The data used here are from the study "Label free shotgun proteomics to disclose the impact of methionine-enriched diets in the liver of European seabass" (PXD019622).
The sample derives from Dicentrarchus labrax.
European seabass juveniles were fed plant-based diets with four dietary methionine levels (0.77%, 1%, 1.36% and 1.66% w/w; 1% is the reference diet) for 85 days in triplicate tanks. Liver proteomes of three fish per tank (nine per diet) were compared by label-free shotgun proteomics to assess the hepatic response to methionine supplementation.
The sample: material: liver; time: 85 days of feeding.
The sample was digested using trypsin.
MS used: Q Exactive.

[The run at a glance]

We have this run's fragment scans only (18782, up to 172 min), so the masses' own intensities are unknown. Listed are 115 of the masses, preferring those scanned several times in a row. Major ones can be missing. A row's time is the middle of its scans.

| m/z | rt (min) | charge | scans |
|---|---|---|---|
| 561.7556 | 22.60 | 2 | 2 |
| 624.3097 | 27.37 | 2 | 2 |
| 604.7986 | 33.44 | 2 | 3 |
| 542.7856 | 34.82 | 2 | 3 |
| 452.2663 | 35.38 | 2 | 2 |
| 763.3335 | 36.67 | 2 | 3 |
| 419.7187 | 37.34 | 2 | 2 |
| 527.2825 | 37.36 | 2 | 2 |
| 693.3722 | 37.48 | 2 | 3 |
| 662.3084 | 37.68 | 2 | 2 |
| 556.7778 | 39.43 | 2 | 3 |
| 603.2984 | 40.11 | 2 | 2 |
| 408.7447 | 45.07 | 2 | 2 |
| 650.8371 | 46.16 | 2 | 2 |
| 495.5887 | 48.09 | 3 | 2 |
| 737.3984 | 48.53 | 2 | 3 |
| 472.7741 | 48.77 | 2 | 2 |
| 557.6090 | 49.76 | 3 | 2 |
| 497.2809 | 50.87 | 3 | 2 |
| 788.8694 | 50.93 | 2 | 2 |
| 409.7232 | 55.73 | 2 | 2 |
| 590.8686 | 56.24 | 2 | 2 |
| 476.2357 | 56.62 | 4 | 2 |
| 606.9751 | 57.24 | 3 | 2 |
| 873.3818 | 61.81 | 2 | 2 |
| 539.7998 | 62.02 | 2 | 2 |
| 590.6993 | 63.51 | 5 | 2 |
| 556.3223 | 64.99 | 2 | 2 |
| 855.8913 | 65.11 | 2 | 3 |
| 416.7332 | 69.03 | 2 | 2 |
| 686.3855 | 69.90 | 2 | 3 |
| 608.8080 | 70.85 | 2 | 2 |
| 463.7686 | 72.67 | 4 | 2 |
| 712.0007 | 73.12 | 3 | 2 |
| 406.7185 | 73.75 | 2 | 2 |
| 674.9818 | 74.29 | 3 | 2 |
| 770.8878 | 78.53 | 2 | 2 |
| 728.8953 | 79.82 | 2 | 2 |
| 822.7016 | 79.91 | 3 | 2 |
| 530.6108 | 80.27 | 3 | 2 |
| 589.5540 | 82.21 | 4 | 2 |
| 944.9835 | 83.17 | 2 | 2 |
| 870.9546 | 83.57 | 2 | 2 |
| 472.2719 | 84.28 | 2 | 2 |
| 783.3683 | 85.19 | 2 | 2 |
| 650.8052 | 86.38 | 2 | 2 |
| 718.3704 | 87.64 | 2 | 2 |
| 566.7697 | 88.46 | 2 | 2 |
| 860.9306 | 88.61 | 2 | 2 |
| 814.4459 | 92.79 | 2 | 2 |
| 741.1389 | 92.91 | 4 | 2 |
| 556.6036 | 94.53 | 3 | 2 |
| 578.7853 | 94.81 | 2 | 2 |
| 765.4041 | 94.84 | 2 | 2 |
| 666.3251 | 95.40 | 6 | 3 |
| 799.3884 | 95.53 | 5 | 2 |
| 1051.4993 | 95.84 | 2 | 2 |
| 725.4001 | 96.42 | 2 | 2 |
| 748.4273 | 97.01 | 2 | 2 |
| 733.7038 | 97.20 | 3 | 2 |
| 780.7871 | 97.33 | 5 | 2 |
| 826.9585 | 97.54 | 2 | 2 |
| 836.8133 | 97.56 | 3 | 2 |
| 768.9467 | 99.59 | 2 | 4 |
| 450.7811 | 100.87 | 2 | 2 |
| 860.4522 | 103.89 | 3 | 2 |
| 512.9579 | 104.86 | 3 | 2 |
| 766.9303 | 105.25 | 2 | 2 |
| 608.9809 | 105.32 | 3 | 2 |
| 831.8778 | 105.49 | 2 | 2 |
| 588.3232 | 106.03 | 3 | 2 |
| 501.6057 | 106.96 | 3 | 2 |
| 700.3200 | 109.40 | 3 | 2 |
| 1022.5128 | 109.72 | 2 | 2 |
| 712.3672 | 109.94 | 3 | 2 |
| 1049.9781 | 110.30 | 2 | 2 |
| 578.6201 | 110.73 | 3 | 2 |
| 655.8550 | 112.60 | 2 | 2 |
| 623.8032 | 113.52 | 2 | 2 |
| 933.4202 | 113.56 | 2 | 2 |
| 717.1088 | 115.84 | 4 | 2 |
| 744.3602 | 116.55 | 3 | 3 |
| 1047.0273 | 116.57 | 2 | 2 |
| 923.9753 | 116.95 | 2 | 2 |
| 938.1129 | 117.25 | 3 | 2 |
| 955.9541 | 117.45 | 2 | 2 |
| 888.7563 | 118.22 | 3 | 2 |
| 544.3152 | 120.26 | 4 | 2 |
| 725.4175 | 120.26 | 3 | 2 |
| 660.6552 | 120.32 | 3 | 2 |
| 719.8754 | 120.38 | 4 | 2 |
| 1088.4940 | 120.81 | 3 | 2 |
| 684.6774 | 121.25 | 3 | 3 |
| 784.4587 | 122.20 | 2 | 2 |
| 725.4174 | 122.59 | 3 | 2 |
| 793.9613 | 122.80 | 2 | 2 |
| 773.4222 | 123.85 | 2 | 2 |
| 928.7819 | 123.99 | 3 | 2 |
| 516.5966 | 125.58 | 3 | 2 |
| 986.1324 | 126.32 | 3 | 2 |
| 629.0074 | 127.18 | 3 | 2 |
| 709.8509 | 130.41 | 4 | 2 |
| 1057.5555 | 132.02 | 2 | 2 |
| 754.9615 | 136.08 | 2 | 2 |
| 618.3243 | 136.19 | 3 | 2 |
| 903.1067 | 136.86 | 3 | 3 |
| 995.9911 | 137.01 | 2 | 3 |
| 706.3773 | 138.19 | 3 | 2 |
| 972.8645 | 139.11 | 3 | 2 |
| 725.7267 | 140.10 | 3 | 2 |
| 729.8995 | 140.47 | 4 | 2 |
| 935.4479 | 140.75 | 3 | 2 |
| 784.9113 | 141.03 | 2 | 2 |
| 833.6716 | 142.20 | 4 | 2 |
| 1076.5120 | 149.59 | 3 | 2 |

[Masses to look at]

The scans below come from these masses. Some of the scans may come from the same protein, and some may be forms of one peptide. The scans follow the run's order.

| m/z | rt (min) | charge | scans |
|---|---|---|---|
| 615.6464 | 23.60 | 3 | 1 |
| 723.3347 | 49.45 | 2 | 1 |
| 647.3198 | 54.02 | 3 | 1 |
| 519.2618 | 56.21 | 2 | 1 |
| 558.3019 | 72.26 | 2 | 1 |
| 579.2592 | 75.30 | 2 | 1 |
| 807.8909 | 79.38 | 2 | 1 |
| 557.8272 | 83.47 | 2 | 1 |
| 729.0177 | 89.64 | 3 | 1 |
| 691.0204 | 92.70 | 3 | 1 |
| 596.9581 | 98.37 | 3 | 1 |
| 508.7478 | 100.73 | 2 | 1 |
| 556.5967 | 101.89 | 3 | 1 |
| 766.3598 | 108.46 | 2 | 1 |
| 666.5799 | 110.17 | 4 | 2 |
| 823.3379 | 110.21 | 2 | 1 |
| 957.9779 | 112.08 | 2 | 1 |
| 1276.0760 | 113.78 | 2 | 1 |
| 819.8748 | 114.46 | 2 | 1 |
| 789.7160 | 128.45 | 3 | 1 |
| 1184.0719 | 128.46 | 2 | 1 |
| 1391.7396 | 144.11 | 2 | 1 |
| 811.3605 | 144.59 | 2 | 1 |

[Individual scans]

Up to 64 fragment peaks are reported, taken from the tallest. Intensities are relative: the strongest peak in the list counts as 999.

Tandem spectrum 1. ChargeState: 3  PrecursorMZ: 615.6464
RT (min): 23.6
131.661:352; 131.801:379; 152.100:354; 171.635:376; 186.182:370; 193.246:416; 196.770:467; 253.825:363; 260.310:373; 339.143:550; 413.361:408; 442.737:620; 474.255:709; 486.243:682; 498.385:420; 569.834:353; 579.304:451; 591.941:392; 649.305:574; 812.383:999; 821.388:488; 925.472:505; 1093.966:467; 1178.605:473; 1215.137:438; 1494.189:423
Assignment: FSPSPLSM[+15.9949]KQFIDFGK
Reliability: less likely
Annotated peaks: 579.30 is y5 | 812.38 is b14-H2O++ | 821.39 is b14++

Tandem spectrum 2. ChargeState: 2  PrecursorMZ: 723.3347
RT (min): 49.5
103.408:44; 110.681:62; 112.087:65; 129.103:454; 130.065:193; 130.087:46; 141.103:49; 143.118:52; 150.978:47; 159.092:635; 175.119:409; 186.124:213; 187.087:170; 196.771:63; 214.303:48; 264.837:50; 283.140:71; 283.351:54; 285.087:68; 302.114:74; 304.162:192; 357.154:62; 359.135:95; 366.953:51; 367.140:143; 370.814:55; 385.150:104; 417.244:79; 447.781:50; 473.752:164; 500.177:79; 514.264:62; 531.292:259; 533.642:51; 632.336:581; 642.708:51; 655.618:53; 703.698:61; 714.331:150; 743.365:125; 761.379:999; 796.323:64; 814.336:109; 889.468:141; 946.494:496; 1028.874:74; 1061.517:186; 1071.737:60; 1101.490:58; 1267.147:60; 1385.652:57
Assignment: [-17.0265]-QSWDGKETNIER
Reliability: almost certain
Annotated peaks: 112.09 is imm R-NH3 | 159.09 is imm W | 175.12 is y1 | 186.12 is internal GK | 302.11 is internal WD | 304.16 is y2 | 357.15 is a3 | 359.14 is internal WDG | 367.14 is b3-H2O | 385.15 is b3 | 417.24 is y3 | 473.75 is y8++ | 500.18 is b4 | 514.26 is y4-NH3 | 531.29 is y4 | 632.34 is y5 | 714.33 is prec-H2O++ | 743.37 is y6-H2O | 761.38 is y6 | 796.32 is b7-H2O | 814.34 is b7 | 889.47 is y7 | 946.49 is y8 | 1061.52 is y9

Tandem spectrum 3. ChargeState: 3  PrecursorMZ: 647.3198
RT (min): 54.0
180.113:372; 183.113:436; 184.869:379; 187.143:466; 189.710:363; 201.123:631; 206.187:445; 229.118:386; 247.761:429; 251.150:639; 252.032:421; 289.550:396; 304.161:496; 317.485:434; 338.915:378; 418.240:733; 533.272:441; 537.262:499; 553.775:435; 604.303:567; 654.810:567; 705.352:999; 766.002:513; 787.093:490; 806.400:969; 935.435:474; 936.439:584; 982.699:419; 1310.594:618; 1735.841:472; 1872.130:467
Assignment: FKLNEPFEETTADDRK
Reliability: highly likely
Annotated peaks: 418.24 is y3 | 533.27 is y4 | 604.30 is y5 | 654.81 is y11++ | 705.35 is y6 | 806.40 is y7 | 935.44 is y8

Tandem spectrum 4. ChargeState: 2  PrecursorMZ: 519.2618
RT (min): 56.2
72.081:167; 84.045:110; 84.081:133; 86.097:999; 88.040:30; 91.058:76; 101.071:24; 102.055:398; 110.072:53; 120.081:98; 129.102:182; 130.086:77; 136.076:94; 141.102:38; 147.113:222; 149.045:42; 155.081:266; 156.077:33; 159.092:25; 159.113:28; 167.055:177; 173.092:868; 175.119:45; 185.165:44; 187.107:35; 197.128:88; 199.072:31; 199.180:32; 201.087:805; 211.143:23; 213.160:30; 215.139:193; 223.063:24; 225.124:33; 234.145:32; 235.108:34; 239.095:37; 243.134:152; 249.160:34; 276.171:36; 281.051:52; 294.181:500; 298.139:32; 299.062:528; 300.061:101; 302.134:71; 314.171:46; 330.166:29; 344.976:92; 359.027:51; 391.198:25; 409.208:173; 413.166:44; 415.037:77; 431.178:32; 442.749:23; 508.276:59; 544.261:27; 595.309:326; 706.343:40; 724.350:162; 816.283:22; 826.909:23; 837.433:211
Assignment: AELESVDFK
Reliability: almost certain
Annotated peaks: 72.08 is imm V | 84.05 is imm E-H2O | 84.08 is imm K-NH3 | 86.10 is imm L/I | 88.04 is imm D | 102.06 is imm E | 120.08 is imm F | 129.10 is y1-H2O | 130.09 is y1-NH3 | 147.11 is y1 | 159.11 is internal SV-CO | 173.09 is a2 | 187.11 is internal SV | 201.09 is b2 | 215.14 is internal EL-CO | 225.12 is internal EL-H2O | 243.13 is internal EL | 276.17 is y2-H2O | 294.18 is y2 | 302.13 is internal SVD | 314.17 is b3 | 330.17 is internal LES | 391.20 is y3-H2O | 409.21 is y3 | 431.18 is internal ESVD | 508.28 is y4 | 595.31 is y5 | 706.34 is y6-H2O | 724.35 is y6 | 837.43 is y7

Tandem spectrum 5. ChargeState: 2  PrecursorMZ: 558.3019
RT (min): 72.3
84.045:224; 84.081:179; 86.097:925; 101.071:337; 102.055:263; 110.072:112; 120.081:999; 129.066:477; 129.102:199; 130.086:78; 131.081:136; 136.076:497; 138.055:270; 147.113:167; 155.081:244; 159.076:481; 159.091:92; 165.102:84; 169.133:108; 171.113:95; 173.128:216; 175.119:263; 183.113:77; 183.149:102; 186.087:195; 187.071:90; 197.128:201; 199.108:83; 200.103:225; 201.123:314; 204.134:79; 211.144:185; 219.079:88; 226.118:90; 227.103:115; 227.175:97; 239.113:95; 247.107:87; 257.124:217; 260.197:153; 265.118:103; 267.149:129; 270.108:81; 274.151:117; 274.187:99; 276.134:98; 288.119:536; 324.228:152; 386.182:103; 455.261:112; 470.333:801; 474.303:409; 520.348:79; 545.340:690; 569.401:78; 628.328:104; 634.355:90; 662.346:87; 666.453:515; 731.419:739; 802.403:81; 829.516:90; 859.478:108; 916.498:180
Assignment: AGAGQWASLVR
Reliability: almost certain
Annotated peaks: 84.05 is imm Q-NH3 | 86.10 is imm L/I | 101.07 is a2 | 129.07 is b2 | 159.09 is imm W | 175.12 is y1 | 186.09 is internal GAG | 200.10 is b3 | 239.11 is b4-H2O | 257.12 is b4 | 274.19 is y2 | 386.18 is internal QWA | 474.30 is y4 | 545.34 is y5 | 731.42 is y6 | 859.48 is y7 | 916.50 is y8

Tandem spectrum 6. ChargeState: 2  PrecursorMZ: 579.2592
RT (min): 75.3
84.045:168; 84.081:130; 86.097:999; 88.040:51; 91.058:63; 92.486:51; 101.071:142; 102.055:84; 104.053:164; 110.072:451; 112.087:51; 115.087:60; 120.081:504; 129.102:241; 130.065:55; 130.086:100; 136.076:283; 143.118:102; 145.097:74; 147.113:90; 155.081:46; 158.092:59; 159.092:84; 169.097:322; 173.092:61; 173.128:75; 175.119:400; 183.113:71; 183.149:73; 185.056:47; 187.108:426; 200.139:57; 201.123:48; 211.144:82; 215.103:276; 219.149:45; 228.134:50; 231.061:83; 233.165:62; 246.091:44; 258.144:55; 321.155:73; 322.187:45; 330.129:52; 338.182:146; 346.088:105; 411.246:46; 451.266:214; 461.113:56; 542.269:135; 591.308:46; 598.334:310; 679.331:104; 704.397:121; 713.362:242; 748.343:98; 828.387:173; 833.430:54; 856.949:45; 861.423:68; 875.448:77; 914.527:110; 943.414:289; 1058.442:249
Assignment: VDDDDFLYR
Reliability: almost certain
Annotated peaks: 86.10 is imm L/I | 88.04 is imm D | 112.09 is imm R-NH3 | 120.08 is imm F | 136.08 is imm Y | 158.09 is y1-NH3 | 175.12 is y1 | 187.11 is a2 | 215.10 is b2 | 231.06 is internal DD | 321.16 is y2-NH3 | 330.13 is b3 | 338.18 is y2 | 346.09 is internal DDD | 451.27 is y3 | 461.11 is internal DDDD | 598.33 is y4 | 713.36 is y5 | 828.39 is y6 | 943.41 is y7 | 1058.44 is y8

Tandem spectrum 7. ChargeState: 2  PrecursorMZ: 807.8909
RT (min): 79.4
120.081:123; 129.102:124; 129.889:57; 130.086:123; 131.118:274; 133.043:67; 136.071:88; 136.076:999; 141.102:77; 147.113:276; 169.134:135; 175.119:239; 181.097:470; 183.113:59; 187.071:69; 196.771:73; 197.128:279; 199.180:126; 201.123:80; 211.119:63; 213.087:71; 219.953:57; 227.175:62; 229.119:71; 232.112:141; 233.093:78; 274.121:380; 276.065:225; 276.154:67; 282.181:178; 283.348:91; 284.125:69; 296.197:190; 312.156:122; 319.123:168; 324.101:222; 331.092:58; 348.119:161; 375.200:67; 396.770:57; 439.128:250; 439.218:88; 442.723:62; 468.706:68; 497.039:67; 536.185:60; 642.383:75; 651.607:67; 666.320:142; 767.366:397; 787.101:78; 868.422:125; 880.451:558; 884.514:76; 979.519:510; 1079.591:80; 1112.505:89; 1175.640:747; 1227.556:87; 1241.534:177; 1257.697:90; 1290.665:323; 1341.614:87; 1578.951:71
Assignment: unassigned

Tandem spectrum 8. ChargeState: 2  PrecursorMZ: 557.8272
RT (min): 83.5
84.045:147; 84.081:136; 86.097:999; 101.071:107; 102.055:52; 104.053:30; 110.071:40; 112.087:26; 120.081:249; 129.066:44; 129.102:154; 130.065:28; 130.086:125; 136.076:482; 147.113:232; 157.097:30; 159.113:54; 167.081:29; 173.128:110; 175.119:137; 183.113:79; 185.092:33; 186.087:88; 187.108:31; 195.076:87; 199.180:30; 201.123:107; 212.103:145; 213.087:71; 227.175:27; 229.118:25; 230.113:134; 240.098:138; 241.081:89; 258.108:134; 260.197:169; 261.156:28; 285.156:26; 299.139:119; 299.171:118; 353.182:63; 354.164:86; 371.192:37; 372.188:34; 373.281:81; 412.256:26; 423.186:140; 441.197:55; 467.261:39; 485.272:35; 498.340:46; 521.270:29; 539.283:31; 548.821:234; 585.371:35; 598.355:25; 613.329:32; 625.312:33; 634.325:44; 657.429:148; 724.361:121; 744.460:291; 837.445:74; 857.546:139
Assignment: QELSVGQLLK
Reliability: almost certain
Annotated peaks: 84.05 is imm E-H2O | 84.08 is imm K-NH3 | 86.10 is imm L/I | 101.07 is a1 | 102.06 is imm E | 129.10 is y1-H2O | 130.09 is y1-NH3 | 147.11 is y1 | 157.10 is internal VG | 159.11 is internal SV-CO | 173.13 is internal LS-CO | 183.11 is internal LS-H2O | 186.09 is internal GQ | 187.11 is internal SV | 199.18 is internal LL-CO | 201.12 is internal LS | 227.18 is internal LL | 230.11 is a2 | 240.10 is b2-H2O | 241.08 is b2-NH3 | 258.11 is b2 | 260.20 is y2 | 285.16 is internal VGQ | 299.17 is internal GQL | 353.18 is b3-H2O | 354.16 is b3-NH3 | 371.19 is b3 | 372.19 is internal SVGQ | 373.28 is y3 | 412.26 is internal GQLL | 441.20 is b4-NH3 | 539.28 is b5-H2O | 548.82 is prec-H2O++ | 657.43 is y6 | 724.36 is b7-H2O | 744.46 is y7 | 837.45 is b8-H2O | 857.55 is y8

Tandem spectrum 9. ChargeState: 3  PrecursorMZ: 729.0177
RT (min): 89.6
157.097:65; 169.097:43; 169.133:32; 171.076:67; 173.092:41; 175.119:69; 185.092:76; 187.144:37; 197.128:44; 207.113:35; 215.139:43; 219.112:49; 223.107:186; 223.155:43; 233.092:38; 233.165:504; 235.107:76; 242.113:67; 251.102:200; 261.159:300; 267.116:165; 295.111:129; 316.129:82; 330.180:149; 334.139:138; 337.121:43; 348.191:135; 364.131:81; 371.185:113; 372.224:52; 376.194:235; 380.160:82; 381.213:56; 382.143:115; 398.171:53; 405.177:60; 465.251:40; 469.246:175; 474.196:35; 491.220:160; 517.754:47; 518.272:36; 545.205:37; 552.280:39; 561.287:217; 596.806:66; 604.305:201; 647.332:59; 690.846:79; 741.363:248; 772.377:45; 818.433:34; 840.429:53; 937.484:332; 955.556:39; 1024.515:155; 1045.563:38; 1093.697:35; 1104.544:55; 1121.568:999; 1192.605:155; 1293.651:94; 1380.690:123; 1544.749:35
Assignment: LFSYMYSTAPSPVHIDNSR
Reliability: almost certain
Annotated peaks: 157.10 is internal PS-CO | 169.10 is internal AP | 169.13 is internal PV-CO | 173.09 is internal TA | 175.12 is y1 | 185.09 is internal PS | 197.13 is internal PV | 207.11 is internal FS-CO | 223.11 is internal SY-CO | 233.09 is internal SY-H2O | 233.17 is a2 | 235.11 is internal FS | 251.10 is internal SY | 261.16 is b2 | 267.12 is internal YM-CO | 295.11 is internal YM | 330.18 is b3-H2O | 348.19 is b3 | 364.13 is internal SYM-H2O | 371.19 is y6++ | 376.19 is y3 | 380.16 is internal FSY-H2O | 381.21 is internal PSPV | 382.14 is internal SYM | 398.17 is internal FSY | 469.25 is y8++ | 474.20 is y4-NH3 | 491.22 is y4 | 518.27 is internal PSPVH | 545.21 is internal SYMY | 552.28 is y10-H2O++ | 561.29 is y10++ | 596.81 is y11++ | 604.31 is y5 | 647.33 is y12++ | 690.85 is y13++ | 741.36 is y6 | 772.38 is y14++ | 840.43 is y7 | 937.48 is y8 | 1024.52 is y9 | 1104.54 is y10-NH3 | 1121.57 is y10 | 1192.61 is y11 | 1293.65 is y12 | 1380.69 is y13

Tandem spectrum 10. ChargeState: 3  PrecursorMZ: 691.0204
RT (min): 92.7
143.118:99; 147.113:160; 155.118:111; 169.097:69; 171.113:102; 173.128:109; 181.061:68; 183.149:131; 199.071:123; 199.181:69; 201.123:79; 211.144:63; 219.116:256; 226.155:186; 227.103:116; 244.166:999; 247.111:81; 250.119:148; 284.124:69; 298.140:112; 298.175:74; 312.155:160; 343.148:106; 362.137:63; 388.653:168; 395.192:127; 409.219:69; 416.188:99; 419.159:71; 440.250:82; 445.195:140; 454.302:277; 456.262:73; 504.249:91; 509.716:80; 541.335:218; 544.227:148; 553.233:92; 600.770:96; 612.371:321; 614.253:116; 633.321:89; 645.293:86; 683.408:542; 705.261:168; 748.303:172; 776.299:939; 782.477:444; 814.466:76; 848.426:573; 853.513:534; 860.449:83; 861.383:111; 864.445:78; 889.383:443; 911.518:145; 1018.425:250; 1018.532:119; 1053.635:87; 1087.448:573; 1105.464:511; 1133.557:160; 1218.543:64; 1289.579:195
Assignment: RGSDEC[+57.0215]AIESIAVAASPIPK
Reliability: almost certain
Annotated peaks: 143.12 is internal AV-CO | 147.11 is y1 | 171.11 is internal AV | 173.13 is internal SI-CO | 183.15 is internal PI-CO | 201.12 is internal SI | 211.14 is internal PI | 226.16 is y2-H2O | 244.17 is y2 | 298.18 is y6-NH3++ | 388.65 is b7++ | 416.19 is b4 | 445.20 is b8++ | 454.30 is y4 | 509.72 is b9++ | 541.34 is y5 | 544.23 is b10-H2O++ | 553.23 is b10++ | 600.77 is b11-H2O++ | 612.37 is y6 | 645.29 is b12++ | 683.41 is y7 | 705.26 is b6 | 748.30 is a7 | 776.30 is b7 | 782.48 is y8 | 853.51 is y9 | 861.38 is a8 | 889.38 is b8 | 1018.43 is b9 | 1053.64 is y11 | 1087.45 is b10-H2O | 1105.46 is b10 | 1218.54 is b11 | 1289.58 is b12

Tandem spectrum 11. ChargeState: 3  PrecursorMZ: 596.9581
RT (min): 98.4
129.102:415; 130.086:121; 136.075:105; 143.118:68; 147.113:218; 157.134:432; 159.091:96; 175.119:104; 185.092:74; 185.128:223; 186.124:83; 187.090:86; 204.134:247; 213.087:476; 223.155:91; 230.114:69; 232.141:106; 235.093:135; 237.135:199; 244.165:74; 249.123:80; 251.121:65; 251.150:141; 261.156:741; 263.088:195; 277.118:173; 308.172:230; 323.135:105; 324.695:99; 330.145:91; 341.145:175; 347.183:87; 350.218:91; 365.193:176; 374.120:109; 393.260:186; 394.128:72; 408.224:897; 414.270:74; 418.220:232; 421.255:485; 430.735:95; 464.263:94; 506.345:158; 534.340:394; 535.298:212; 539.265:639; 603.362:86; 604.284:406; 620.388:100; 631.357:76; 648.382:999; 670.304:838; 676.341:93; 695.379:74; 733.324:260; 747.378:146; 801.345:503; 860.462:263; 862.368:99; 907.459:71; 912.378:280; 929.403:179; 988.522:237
Assignment: IAVHINPDQMMMFGGK
Reliability: almost certain
Annotated peaks: 129.10 is y1-H2O | 130.09 is y1-NH3 | 147.11 is y1 | 157.13 is a2 | 185.09 is internal PD-CO | 185.13 is b2 | 186.12 is y2-H2O | 204.13 is y2 | 213.09 is internal PD | 223.16 is internal HI-CO | 235.09 is internal MM-CO | 237.14 is internal VH | 251.15 is internal HI | 261.16 is y3 | 263.09 is internal MM | 308.17 is internal AVH | 324.70 is b6++ | 341.15 is internal PDQ | 350.22 is internal VHI | 365.19 is internal HIN | 393.26 is a4 | 394.13 is internal MMM | 408.22 is y4 | 421.26 is b4 | 430.74 is b8++ | 464.26 is internal VHIN | 506.35 is a5 | 534.34 is b5 | 539.27 is y5 | 620.39 is a6 | 631.36 is b6-NH3 | 648.38 is b6 | 670.30 is y6 | 801.35 is y7 | 860.46 is b8 | 912.38 is y8-NH3 | 929.40 is y8 | 988.52 is b9

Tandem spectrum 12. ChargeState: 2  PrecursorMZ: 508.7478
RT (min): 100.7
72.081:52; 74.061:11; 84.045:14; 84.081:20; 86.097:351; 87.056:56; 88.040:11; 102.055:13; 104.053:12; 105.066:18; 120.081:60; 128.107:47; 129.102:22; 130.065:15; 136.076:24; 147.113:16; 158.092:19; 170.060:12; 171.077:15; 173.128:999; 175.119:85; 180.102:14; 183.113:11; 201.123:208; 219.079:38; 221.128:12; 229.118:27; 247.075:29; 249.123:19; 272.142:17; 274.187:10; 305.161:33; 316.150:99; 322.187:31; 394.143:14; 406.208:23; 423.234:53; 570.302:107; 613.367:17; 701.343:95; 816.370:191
Assignment: SIDMFTFR
Reliability: almost certain
Annotated peaks: 74.06 is imm T | 86.10 is imm L/I | 88.04 is imm D | 104.05 is imm M | 120.08 is imm F | 158.09 is y1-NH3 | 173.13 is a2 | 175.12 is y1 | 183.11 is b2-H2O | 201.12 is b2 | 219.08 is internal DM-CO | 221.13 is internal FT-CO | 229.12 is internal ID | 247.08 is internal DM | 249.12 is internal FT | 305.16 is y2-NH3 | 316.15 is b3 | 322.19 is y2 | 394.14 is internal DMF | 406.21 is y3-NH3 | 423.23 is y3 | 570.30 is y4 | 701.34 is y5 | 816.37 is y6

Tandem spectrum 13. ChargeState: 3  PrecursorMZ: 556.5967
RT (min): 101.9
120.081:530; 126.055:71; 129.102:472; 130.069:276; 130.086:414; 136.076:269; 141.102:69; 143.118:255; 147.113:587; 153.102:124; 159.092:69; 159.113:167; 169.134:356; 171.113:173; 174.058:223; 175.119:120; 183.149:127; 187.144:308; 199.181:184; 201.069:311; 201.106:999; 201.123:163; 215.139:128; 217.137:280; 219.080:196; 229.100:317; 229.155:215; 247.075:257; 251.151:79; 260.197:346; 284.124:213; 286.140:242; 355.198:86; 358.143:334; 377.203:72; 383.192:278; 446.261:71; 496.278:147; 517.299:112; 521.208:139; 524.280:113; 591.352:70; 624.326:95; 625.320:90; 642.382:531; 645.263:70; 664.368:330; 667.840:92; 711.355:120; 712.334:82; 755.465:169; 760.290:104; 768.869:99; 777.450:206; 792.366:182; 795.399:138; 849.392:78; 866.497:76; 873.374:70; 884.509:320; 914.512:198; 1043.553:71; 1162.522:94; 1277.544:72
Assignment: MDSSGFEHIFAGEIK
Reliability: almost certain
Annotated peaks: 120.08 is imm F | 129.10 is y1-H2O | 130.09 is y1-NH3 | 147.11 is y1 | 219.08 is a2 | 247.08 is b2 | 260.20 is y2 | 446.26 is y4 | 517.30 is y5 | 624.33 is y11++ | 664.37 is y6 | 667.84 is y12++ | 711.36 is y13++ | 768.87 is y14++ | 777.45 is y7 | 914.51 is y8 | 1043.55 is y9

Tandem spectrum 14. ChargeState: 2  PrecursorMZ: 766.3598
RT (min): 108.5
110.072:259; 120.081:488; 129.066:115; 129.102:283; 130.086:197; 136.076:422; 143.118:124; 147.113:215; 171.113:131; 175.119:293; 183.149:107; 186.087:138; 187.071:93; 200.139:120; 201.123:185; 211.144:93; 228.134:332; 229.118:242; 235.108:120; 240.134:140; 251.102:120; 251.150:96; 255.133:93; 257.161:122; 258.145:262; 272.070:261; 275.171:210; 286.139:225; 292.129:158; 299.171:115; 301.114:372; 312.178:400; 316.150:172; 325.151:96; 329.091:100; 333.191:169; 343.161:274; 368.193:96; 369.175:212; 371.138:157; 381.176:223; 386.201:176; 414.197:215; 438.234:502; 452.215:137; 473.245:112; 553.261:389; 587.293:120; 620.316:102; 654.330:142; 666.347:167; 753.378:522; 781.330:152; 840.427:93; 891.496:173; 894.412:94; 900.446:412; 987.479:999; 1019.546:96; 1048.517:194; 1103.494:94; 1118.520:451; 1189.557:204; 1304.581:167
Assignment: GGLDAMSFSLDYQK
Reliability: almost certain
Annotated peaks: 120.08 is imm F | 129.10 is y1-H2O | 130.09 is y1-NH3 | 136.08 is imm Y | 143.12 is internal GL-CO | 147.11 is y1 | 171.11 is internal GL | 187.07 is internal DA | 200.14 is a3 | 201.12 is internal SL | 228.13 is b3 | 229.12 is internal LD | 235.11 is internal SF | 257.16 is y2-H2O | 258.15 is y2-NH3 | 275.17 is y2 | 286.14 is internal GLD | 292.13 is internal YQ | 316.15 is internal SLD | 325.15 is b4-H2O | 343.16 is b4 | 386.20 is a5 | 414.20 is b5 | 438.23 is y3 | 553.26 is y4 | 666.35 is y5 | 753.38 is y6 | 900.45 is y7 | 987.48 is y8 | 1118.52 is y9 | 1189.56 is y10 | 1304.58 is y11

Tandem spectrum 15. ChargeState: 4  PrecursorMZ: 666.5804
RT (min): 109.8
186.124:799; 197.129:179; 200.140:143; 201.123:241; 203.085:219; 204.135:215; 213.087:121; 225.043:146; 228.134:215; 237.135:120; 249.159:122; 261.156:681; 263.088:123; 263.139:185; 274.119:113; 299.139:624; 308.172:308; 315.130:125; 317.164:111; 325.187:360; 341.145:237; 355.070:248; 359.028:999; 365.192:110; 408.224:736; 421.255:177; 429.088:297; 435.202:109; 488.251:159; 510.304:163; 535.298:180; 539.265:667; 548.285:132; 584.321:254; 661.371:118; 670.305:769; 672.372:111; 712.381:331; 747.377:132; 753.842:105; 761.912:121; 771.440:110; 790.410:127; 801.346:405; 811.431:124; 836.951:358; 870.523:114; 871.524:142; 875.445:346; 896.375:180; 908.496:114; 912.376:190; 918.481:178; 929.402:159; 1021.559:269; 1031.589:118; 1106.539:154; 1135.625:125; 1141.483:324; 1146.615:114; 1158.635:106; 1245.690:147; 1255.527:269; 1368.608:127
Relative to scan 11, the neutral mass is about 874.44 Da heavier. Recurring here: that scan's y2, y3, y4, y5, y6, y7 and y8. Moved by the same mass, divided by the ion's charge: that scan's b6++ to 761.91 (b14++ here).
Assignment: AMGKPVQYIAVHINPDQMMMFGGK
Reliability: almost certain
Annotated peaks: 186.12 is y2-H2O | 203.09 is b2 | 204.14 is y2 | 261.16 is y3 | 308.17 is internal AVH | 317.16 is internal MGK | 325.19 is internal PVQ | 341.15 is internal PDQ | 365.19 is internal HIN | 408.22 is y4 | 421.26 is internal IAVH | 488.25 is internal PVQY | 539.27 is y5 | 584.32 is b6 | 670.31 is y6 | 672.37 is internal PVQYIA | 712.38 is b7 | 761.91 is b14++ | 801.35 is y7 | 875.45 is b8 | 912.38 is y8-NH3 | 929.40 is y8 | 1141.48 is y10 | 1158.64 is b11 | 1255.53 is y11 | 1368.61 is y12

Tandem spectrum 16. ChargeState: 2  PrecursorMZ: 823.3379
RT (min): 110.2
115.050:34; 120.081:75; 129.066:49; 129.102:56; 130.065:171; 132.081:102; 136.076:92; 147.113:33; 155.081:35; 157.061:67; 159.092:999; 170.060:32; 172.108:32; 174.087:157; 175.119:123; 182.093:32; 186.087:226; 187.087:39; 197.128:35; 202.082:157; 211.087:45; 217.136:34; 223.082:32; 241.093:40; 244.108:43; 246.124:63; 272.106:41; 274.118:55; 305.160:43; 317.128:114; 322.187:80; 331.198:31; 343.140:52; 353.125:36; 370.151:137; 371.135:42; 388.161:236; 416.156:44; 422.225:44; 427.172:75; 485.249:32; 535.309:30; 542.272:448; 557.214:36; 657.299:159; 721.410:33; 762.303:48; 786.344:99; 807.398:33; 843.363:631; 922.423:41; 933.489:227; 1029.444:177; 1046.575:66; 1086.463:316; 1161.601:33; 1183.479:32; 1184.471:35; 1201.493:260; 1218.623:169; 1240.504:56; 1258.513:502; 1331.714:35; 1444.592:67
Assignment: NSWGN[+0.9840]GWGEDGYFR
Reliability: almost certain
Annotated peaks: 120.08 is imm F | 136.08 is imm Y | 159.09 is imm W | 174.09 is a2 | 175.12 is y1 | 202.08 is b2 | 244.11 is internal WG | 246.12 is internal SW-CO | 274.12 is internal SW | 305.16 is y2-NH3 | 322.19 is y2 | 370.15 is b3-H2O | 371.14 is b3-NH3 | 388.16 is b3 | 416.16 is internal WGN[+0.9840]G | 427.17 is b4-H2O | 485.25 is y3 | 542.27 is y4 | 657.30 is y5 | 786.34 is y6 | 843.36 is y7 | 1029.44 is y8 | 1086.46 is y9 | 1183.48 is y10-H2O | 1184.47 is y10-NH3 | 1201.49 is y10 | 1240.50 is y11-H2O | 1258.51 is y11 | 1444.59 is y12

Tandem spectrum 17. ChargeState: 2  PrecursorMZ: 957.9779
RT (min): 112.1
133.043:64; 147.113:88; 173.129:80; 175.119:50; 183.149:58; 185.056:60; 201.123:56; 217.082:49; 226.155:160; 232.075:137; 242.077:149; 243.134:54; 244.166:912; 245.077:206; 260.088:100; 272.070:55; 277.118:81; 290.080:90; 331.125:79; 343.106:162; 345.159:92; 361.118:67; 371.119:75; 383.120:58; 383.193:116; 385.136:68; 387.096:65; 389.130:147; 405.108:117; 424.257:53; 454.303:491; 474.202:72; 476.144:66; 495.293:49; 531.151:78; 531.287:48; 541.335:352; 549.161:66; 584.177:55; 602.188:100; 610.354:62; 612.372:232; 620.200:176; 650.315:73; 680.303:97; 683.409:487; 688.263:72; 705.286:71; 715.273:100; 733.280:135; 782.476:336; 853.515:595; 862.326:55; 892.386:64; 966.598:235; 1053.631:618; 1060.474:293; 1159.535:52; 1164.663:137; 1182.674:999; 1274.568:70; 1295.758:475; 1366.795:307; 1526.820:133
Relative to scan 10, the neutral mass is about 156.10 Da lighter. The peaks in common include scan 10's y2, y4, y5, y6, y7, y8, y9 and y11. Moved by the same mass: that scan's b4 to 260.09 (b3 here), b6 to 549.16 (b5 here), b7 to 620.20 (b6 here), b8 to 733.28 (b7 here), b9 to 862.33 (b8 here).
Assignment: GSDEC[+57.0215]AIESIAVAASPIPK
Reliability: almost certain
Annotated peaks: 133.04 is imm C(cam) | 147.11 is y1 | 173.13 is internal SI-CO | 201.12 is internal SI | 217.08 is internal ES | 226.16 is y2-H2O | 232.08 is internal C[+57.0215]A | 242.08 is b3-H2O | 243.13 is internal IE | 244.17 is y2 | 245.08 is internal DE | 260.09 is b3 | 272.07 is internal EC[+57.0215]-H2O | 290.08 is internal EC[+57.0215] | 343.11 is internal EC[+57.0215]A-H2O | 345.16 is internal C[+57.0215]AI | 361.12 is internal EC[+57.0215]A | 371.12 is b4-H2O | 387.10 is internal DEC[+57.0215]-H2O | 389.13 is b4 | 405.11 is internal DEC[+57.0215] | 454.30 is y4 | 474.20 is internal EC[+57.0215]AI | 476.14 is internal DEC[+57.0215]A | 531.15 is b5-H2O | 541.34 is y5 | 549.16 is b5 | 602.19 is b6-H2O | 612.37 is y6 | 620.20 is b6 | 683.41 is y7 | 705.29 is a7 | 715.27 is b7-H2O | 733.28 is b7 | 782.48 is y8 | 853.52 is y9 | 862.33 is b8 | 966.60 is y10 | 1053.63 is y11 | 1164.66 is y12-H2O | 1182.67 is y12 | 1295.76 is y13 | 1366.80 is y14 | 1526.82 is y15
Probably co-isolated: GFIGPGIDVPAPDMSTGER [z=2] - 175.12 is y1 | 680.30 is y6 | 892.39 is y8 | 1060.47 is y10 | 1159.54 is y11 | 1274.57 is y12

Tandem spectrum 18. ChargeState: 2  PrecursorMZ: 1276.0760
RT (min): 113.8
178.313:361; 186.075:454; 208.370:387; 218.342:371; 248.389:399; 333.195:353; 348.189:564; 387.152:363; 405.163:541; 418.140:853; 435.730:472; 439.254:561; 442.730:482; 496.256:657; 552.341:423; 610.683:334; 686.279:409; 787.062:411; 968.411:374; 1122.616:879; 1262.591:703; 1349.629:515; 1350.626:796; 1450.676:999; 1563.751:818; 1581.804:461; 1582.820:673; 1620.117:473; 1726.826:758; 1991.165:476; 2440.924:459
Assignment: MLC[+57.0215]EQYYLTSPDMEITEVNSK
Reliability: highly likely
Annotated peaks: 348.19 is y3 | 387.15 is b3-H2O | 405.16 is b3 | 418.14 is internal C[+57.0215]EQ | 1262.59 is y11 | 1349.63 is y12 | 1350.63 is y12 isotope | 1450.68 is y13 | 1563.75 is y14 | 1726.83 is y15

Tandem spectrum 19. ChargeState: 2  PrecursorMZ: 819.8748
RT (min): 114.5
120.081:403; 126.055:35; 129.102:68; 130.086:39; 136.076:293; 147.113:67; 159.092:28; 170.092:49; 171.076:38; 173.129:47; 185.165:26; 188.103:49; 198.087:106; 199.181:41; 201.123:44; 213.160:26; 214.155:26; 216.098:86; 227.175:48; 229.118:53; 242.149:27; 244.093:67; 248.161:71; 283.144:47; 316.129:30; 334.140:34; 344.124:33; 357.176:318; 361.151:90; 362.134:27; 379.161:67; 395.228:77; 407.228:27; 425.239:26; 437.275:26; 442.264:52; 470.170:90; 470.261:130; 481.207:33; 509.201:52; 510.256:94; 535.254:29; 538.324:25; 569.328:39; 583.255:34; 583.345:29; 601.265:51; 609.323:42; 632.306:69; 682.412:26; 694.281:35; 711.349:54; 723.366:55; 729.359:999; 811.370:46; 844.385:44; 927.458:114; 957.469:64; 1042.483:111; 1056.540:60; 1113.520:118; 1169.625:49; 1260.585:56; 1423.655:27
Assignment: QSYFADGFNVDFTK
Reliability: almost certain
Annotated peaks: 120.08 is imm F | 129.10 is y1-H2O | 130.09 is y1-NH3 | 136.08 is imm Y | 147.11 is y1 | 188.10 is a2 | 198.09 is b2-H2O | 216.10 is b2 | 244.09 is internal ADG | 248.16 is y2 | 334.14 is internal FAD | 361.15 is b3-H2O | 362.13 is b3-NH3 | 379.16 is b3 | 395.23 is y3 | 509.20 is b4-NH3 | 510.26 is y4 | 609.32 is y5 | 694.28 is b6-H2O | 723.37 is y6 | 927.46 is y8 | 1042.48 is y9 | 1113.52 is y10 | 1260.59 is y11 | 1423.66 is y12
Probably co-isolated: LDQILVLDPPC[+57.0215]DLK [z=2] - 229.12 is b2 | 357.18 is b3 | 470.26 is b4 | 535.25 is y4 | 583.35 is b5 | 632.31 is y5 | 682.41 is b6 | 729.36 is y6 | 844.39 is y7 | 957.47 is y8 | 1056.54 is y9 | 1169.63 is y10

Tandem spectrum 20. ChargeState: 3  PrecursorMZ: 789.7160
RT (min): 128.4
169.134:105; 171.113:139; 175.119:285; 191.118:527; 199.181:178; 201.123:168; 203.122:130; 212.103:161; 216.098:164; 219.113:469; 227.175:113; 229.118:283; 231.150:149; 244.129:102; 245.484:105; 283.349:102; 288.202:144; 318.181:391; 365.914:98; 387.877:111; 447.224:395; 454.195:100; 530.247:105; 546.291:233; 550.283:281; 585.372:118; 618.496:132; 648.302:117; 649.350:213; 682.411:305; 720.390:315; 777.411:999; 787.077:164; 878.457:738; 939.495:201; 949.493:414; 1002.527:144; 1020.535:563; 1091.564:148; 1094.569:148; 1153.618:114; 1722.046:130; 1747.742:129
Assignment: AFVEVNEEGTEAAAATGAVMMLR
Reliability: almost certain
Annotated peaks: 171.11 is internal AV | 175.12 is y1 | 191.12 is a2 | 201.12 is internal VE-CO | 219.11 is b2 | 229.12 is internal VE | 244.13 is internal AAT | 288.20 is y2 | 318.18 is b3 | 447.22 is b4 | 546.29 is b5 | 550.28 is y4 | 649.35 is y5 | 720.39 is y6 | 777.41 is y7 | 878.46 is y8 | 949.49 is y9 | 1002.53 is y10-H2O | 1020.54 is y10 | 1091.56 is y11

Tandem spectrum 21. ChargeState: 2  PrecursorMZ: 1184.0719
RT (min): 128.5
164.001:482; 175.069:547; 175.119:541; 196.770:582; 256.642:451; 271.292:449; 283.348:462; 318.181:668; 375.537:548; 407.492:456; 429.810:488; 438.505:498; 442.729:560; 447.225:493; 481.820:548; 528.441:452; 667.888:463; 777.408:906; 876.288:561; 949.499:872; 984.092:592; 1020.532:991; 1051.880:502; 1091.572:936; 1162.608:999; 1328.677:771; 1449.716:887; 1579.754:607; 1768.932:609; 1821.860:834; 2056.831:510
Same neutral mass as scan 20, at another charge and at about the same time. The peaks in common include scan 20's b3, b4, y1, y7, y9, y10 and y11.
Assignment: AFVEVNEEGTEAAAATGAVMMLR
Reliability: highly likely
Annotated peaks: 175.12 is y1 | 318.18 is b3 | 447.23 is b4 | 777.41 is y7 | 949.50 is y9 | 1020.53 is y10 | 1091.57 is y11 | 1162.61 is y12 | 1449.72 is y15 | 1821.86 is y18

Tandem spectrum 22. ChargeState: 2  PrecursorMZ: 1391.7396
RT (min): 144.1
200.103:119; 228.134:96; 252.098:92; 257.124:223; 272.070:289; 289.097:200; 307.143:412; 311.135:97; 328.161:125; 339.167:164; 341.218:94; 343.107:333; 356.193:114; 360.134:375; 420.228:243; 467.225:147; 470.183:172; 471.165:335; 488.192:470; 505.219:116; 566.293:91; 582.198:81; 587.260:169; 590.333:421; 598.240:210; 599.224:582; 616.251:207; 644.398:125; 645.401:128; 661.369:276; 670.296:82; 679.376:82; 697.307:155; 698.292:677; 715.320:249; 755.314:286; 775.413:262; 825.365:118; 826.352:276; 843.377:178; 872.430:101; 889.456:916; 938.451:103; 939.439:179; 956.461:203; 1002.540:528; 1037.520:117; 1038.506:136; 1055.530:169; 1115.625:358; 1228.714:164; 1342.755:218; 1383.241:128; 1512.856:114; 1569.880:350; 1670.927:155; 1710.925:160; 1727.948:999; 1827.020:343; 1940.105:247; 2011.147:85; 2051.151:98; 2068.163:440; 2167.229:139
Assignment: unidentified

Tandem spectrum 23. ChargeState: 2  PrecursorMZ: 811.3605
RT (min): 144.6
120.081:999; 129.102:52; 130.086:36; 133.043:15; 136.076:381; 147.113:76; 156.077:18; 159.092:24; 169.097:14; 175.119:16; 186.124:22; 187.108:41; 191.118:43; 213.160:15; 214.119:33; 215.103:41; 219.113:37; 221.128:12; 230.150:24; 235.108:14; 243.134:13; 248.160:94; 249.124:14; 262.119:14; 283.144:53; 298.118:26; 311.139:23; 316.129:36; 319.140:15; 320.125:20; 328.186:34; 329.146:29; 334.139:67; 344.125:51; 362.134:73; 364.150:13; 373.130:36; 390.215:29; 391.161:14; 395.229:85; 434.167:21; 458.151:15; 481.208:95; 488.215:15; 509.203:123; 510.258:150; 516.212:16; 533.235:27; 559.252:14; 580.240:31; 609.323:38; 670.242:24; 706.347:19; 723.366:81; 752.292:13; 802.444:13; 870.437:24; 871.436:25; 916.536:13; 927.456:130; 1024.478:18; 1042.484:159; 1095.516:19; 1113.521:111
Compared with scan 19, this peptide measures about 17.03 Da lighter. Recurring here: scan 19's y2, y3, y4, y5, y6, y8, y9 and y10. Moved by the same mass: scan 19's b3 to 362.13.
Assignment: [-17.0265]-QSYFADGFNVDFTK
Reliability: almost certain
Annotated peaks: 120.08 is imm F | 129.10 is y1-H2O | 130.09 is y1-NH3 | 136.08 is imm Y | 147.11 is y1 | 186.12 is internal NV-CO | 187.11 is internal VD-CO | 191.12 is internal FA-CO | 214.12 is internal NV | 215.10 is internal VD | 219.11 is internal FA | 221.13 is internal FT-CO | 230.15 is y2-H2O | 248.16 is y2 | 249.12 is internal FT | 262.12 is internal FN | 283.14 is internal YF-CO | 311.14 is internal YF | 319.14 is internal GFN | 320.13 is internal DGF | 329.15 is internal NVD | 334.14 is a3 | 344.13 is b3-H2O | 362.13 is b3 | 364.15 is internal DFT | 391.16 is internal FADG | 395.23 is y3 | 434.17 is internal DGFN | 481.21 is a4 | 509.20 is b4 | 510.26 is y4 | 580.24 is b5 | 609.32 is y5 | 706.35 is y6-NH3 | 723.37 is y6 | 752.29 is b7 | 870.44 is y7 | 871.44 is y7 isotope | 927.46 is y8 | 1024.48 is y9-H2O | 1042.48 is y9 | 1095.52 is y10-H2O | 1113.52 is y10

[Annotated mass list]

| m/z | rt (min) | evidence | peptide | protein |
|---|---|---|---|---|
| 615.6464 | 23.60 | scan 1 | FSPSPLSM[+15.9949]KQFIDFGK (only a guess) | Protein-serine/threonine kinase (A0A8C4GVA5), if the peptide is right |
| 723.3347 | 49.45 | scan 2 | [-17.0265]-QSWDGKETNIER | Cellular retinoic acid-binding protein 1 (A0A8C4HPY6) |
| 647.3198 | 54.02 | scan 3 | FKLNEPFEETTADDRK | Cellular retinoic acid-binding protein 1 (A0A8C4HPY6) |
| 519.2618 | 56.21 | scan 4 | AELESVDFK | ILEU |
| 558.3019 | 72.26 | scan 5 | AGAGQWASLVR | sf3b3 |
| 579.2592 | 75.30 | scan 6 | VDDDDFLYR | acot11a |
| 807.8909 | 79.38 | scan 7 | unknown | - |
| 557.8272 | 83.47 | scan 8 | QELSVGQLLK | acot11a |
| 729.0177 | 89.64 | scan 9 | LFSYMYSTAPSPVHIDNSR | Protein-serine/threonine kinase (A0A8C4GVA5) |
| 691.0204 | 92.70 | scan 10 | RGSDEC[+57.0215]AIESIAVAASPIPK | Dipeptidyl peptidase 1 (A0A8C4NQH2) |
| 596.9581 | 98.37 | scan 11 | IAVHINPDQMMMFGGK | mif |
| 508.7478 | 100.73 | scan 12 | SIDMFTFR | acot11a |
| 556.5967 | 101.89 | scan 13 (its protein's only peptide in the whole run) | MDSSGFEHIFAGEIK | endou (rests on one peptide) |
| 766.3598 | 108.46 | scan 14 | GGLDAMSFSLDYQK | Ferritin (A0A8P4GIV7) |
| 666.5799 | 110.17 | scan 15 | AMGKPVQYIAVHINPDQMMMFGGK | mif |
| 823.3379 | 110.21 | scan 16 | NSWGN[+0.9840]GWGEDGYFR | Dipeptidyl peptidase 1 (A0A8C4NQH2) |
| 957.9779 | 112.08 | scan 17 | GSDEC[+57.0215]AIESIAVAASPIPK | Dipeptidyl peptidase 1 (A0A8C4NQH2) |
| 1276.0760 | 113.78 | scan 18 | MLC[+57.0215]EQYYLTSPDMEITEVNSK | Protein-serine/threonine kinase (A0A8C4GVA5) |
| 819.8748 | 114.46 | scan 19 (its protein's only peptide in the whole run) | QSYFADGFNVDFTK | Thyroxine-binding globulin (A0A8P4KNY5) (rests on one peptide) |
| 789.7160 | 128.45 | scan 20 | AFVEVNEEGTEAAAATGAVMMLR | ILEU |
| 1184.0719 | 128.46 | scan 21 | AFVEVNEEGTEAAAATGAVMMLR | ILEU |
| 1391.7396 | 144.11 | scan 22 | unknown | - |
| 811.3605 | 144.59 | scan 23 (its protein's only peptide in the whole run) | [-17.0265]-QSYFADGFNVDFTK | Thyroxine-binding globulin (A0A8P4KNY5) (rests on one peptide) |

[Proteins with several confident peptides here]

- Scans 2 and 3: 2 peptides of Cellular retinoic acid-binding protein 1 (A0A8C4HPY6). These scans cover residues 140-155 and 171-182 of its 208 residues.
- Scans 4, 20 and 21: 2 peptides of Leukocyte elastase inhibitor (ILEU, E6ZI89). These scans cover residues 118-126 and 326-348 of its 384 residues.
- Scans 6, 8 and 12: 3 peptides of Acyl-coenzyme A thioesterase 11 (acot11a, A0A8C4D5Q0). These scans cover residues 52-61, 257-264 and 454-462 of its 619 residues.
- Scans 9 and 18: 2 peptides of Protein-serine/threonine kinase (A0A8C4GVA5). These scans cover residues 210-230 and 303-321 of its 409 residues. Scan 1 may belong here too.
- Scans 10, 16 and 17: 3 peptides of Dipeptidyl peptidase 1 (A0A8C4NQH2). These scans cover residues 411-424 and 427-446 of its 447 residues.
- Scans 11 and 15: 2 peptides of Macrophage migration inhibitory factor (mif, E1UJ68). These scans cover residues 30-53 of its 115 residues.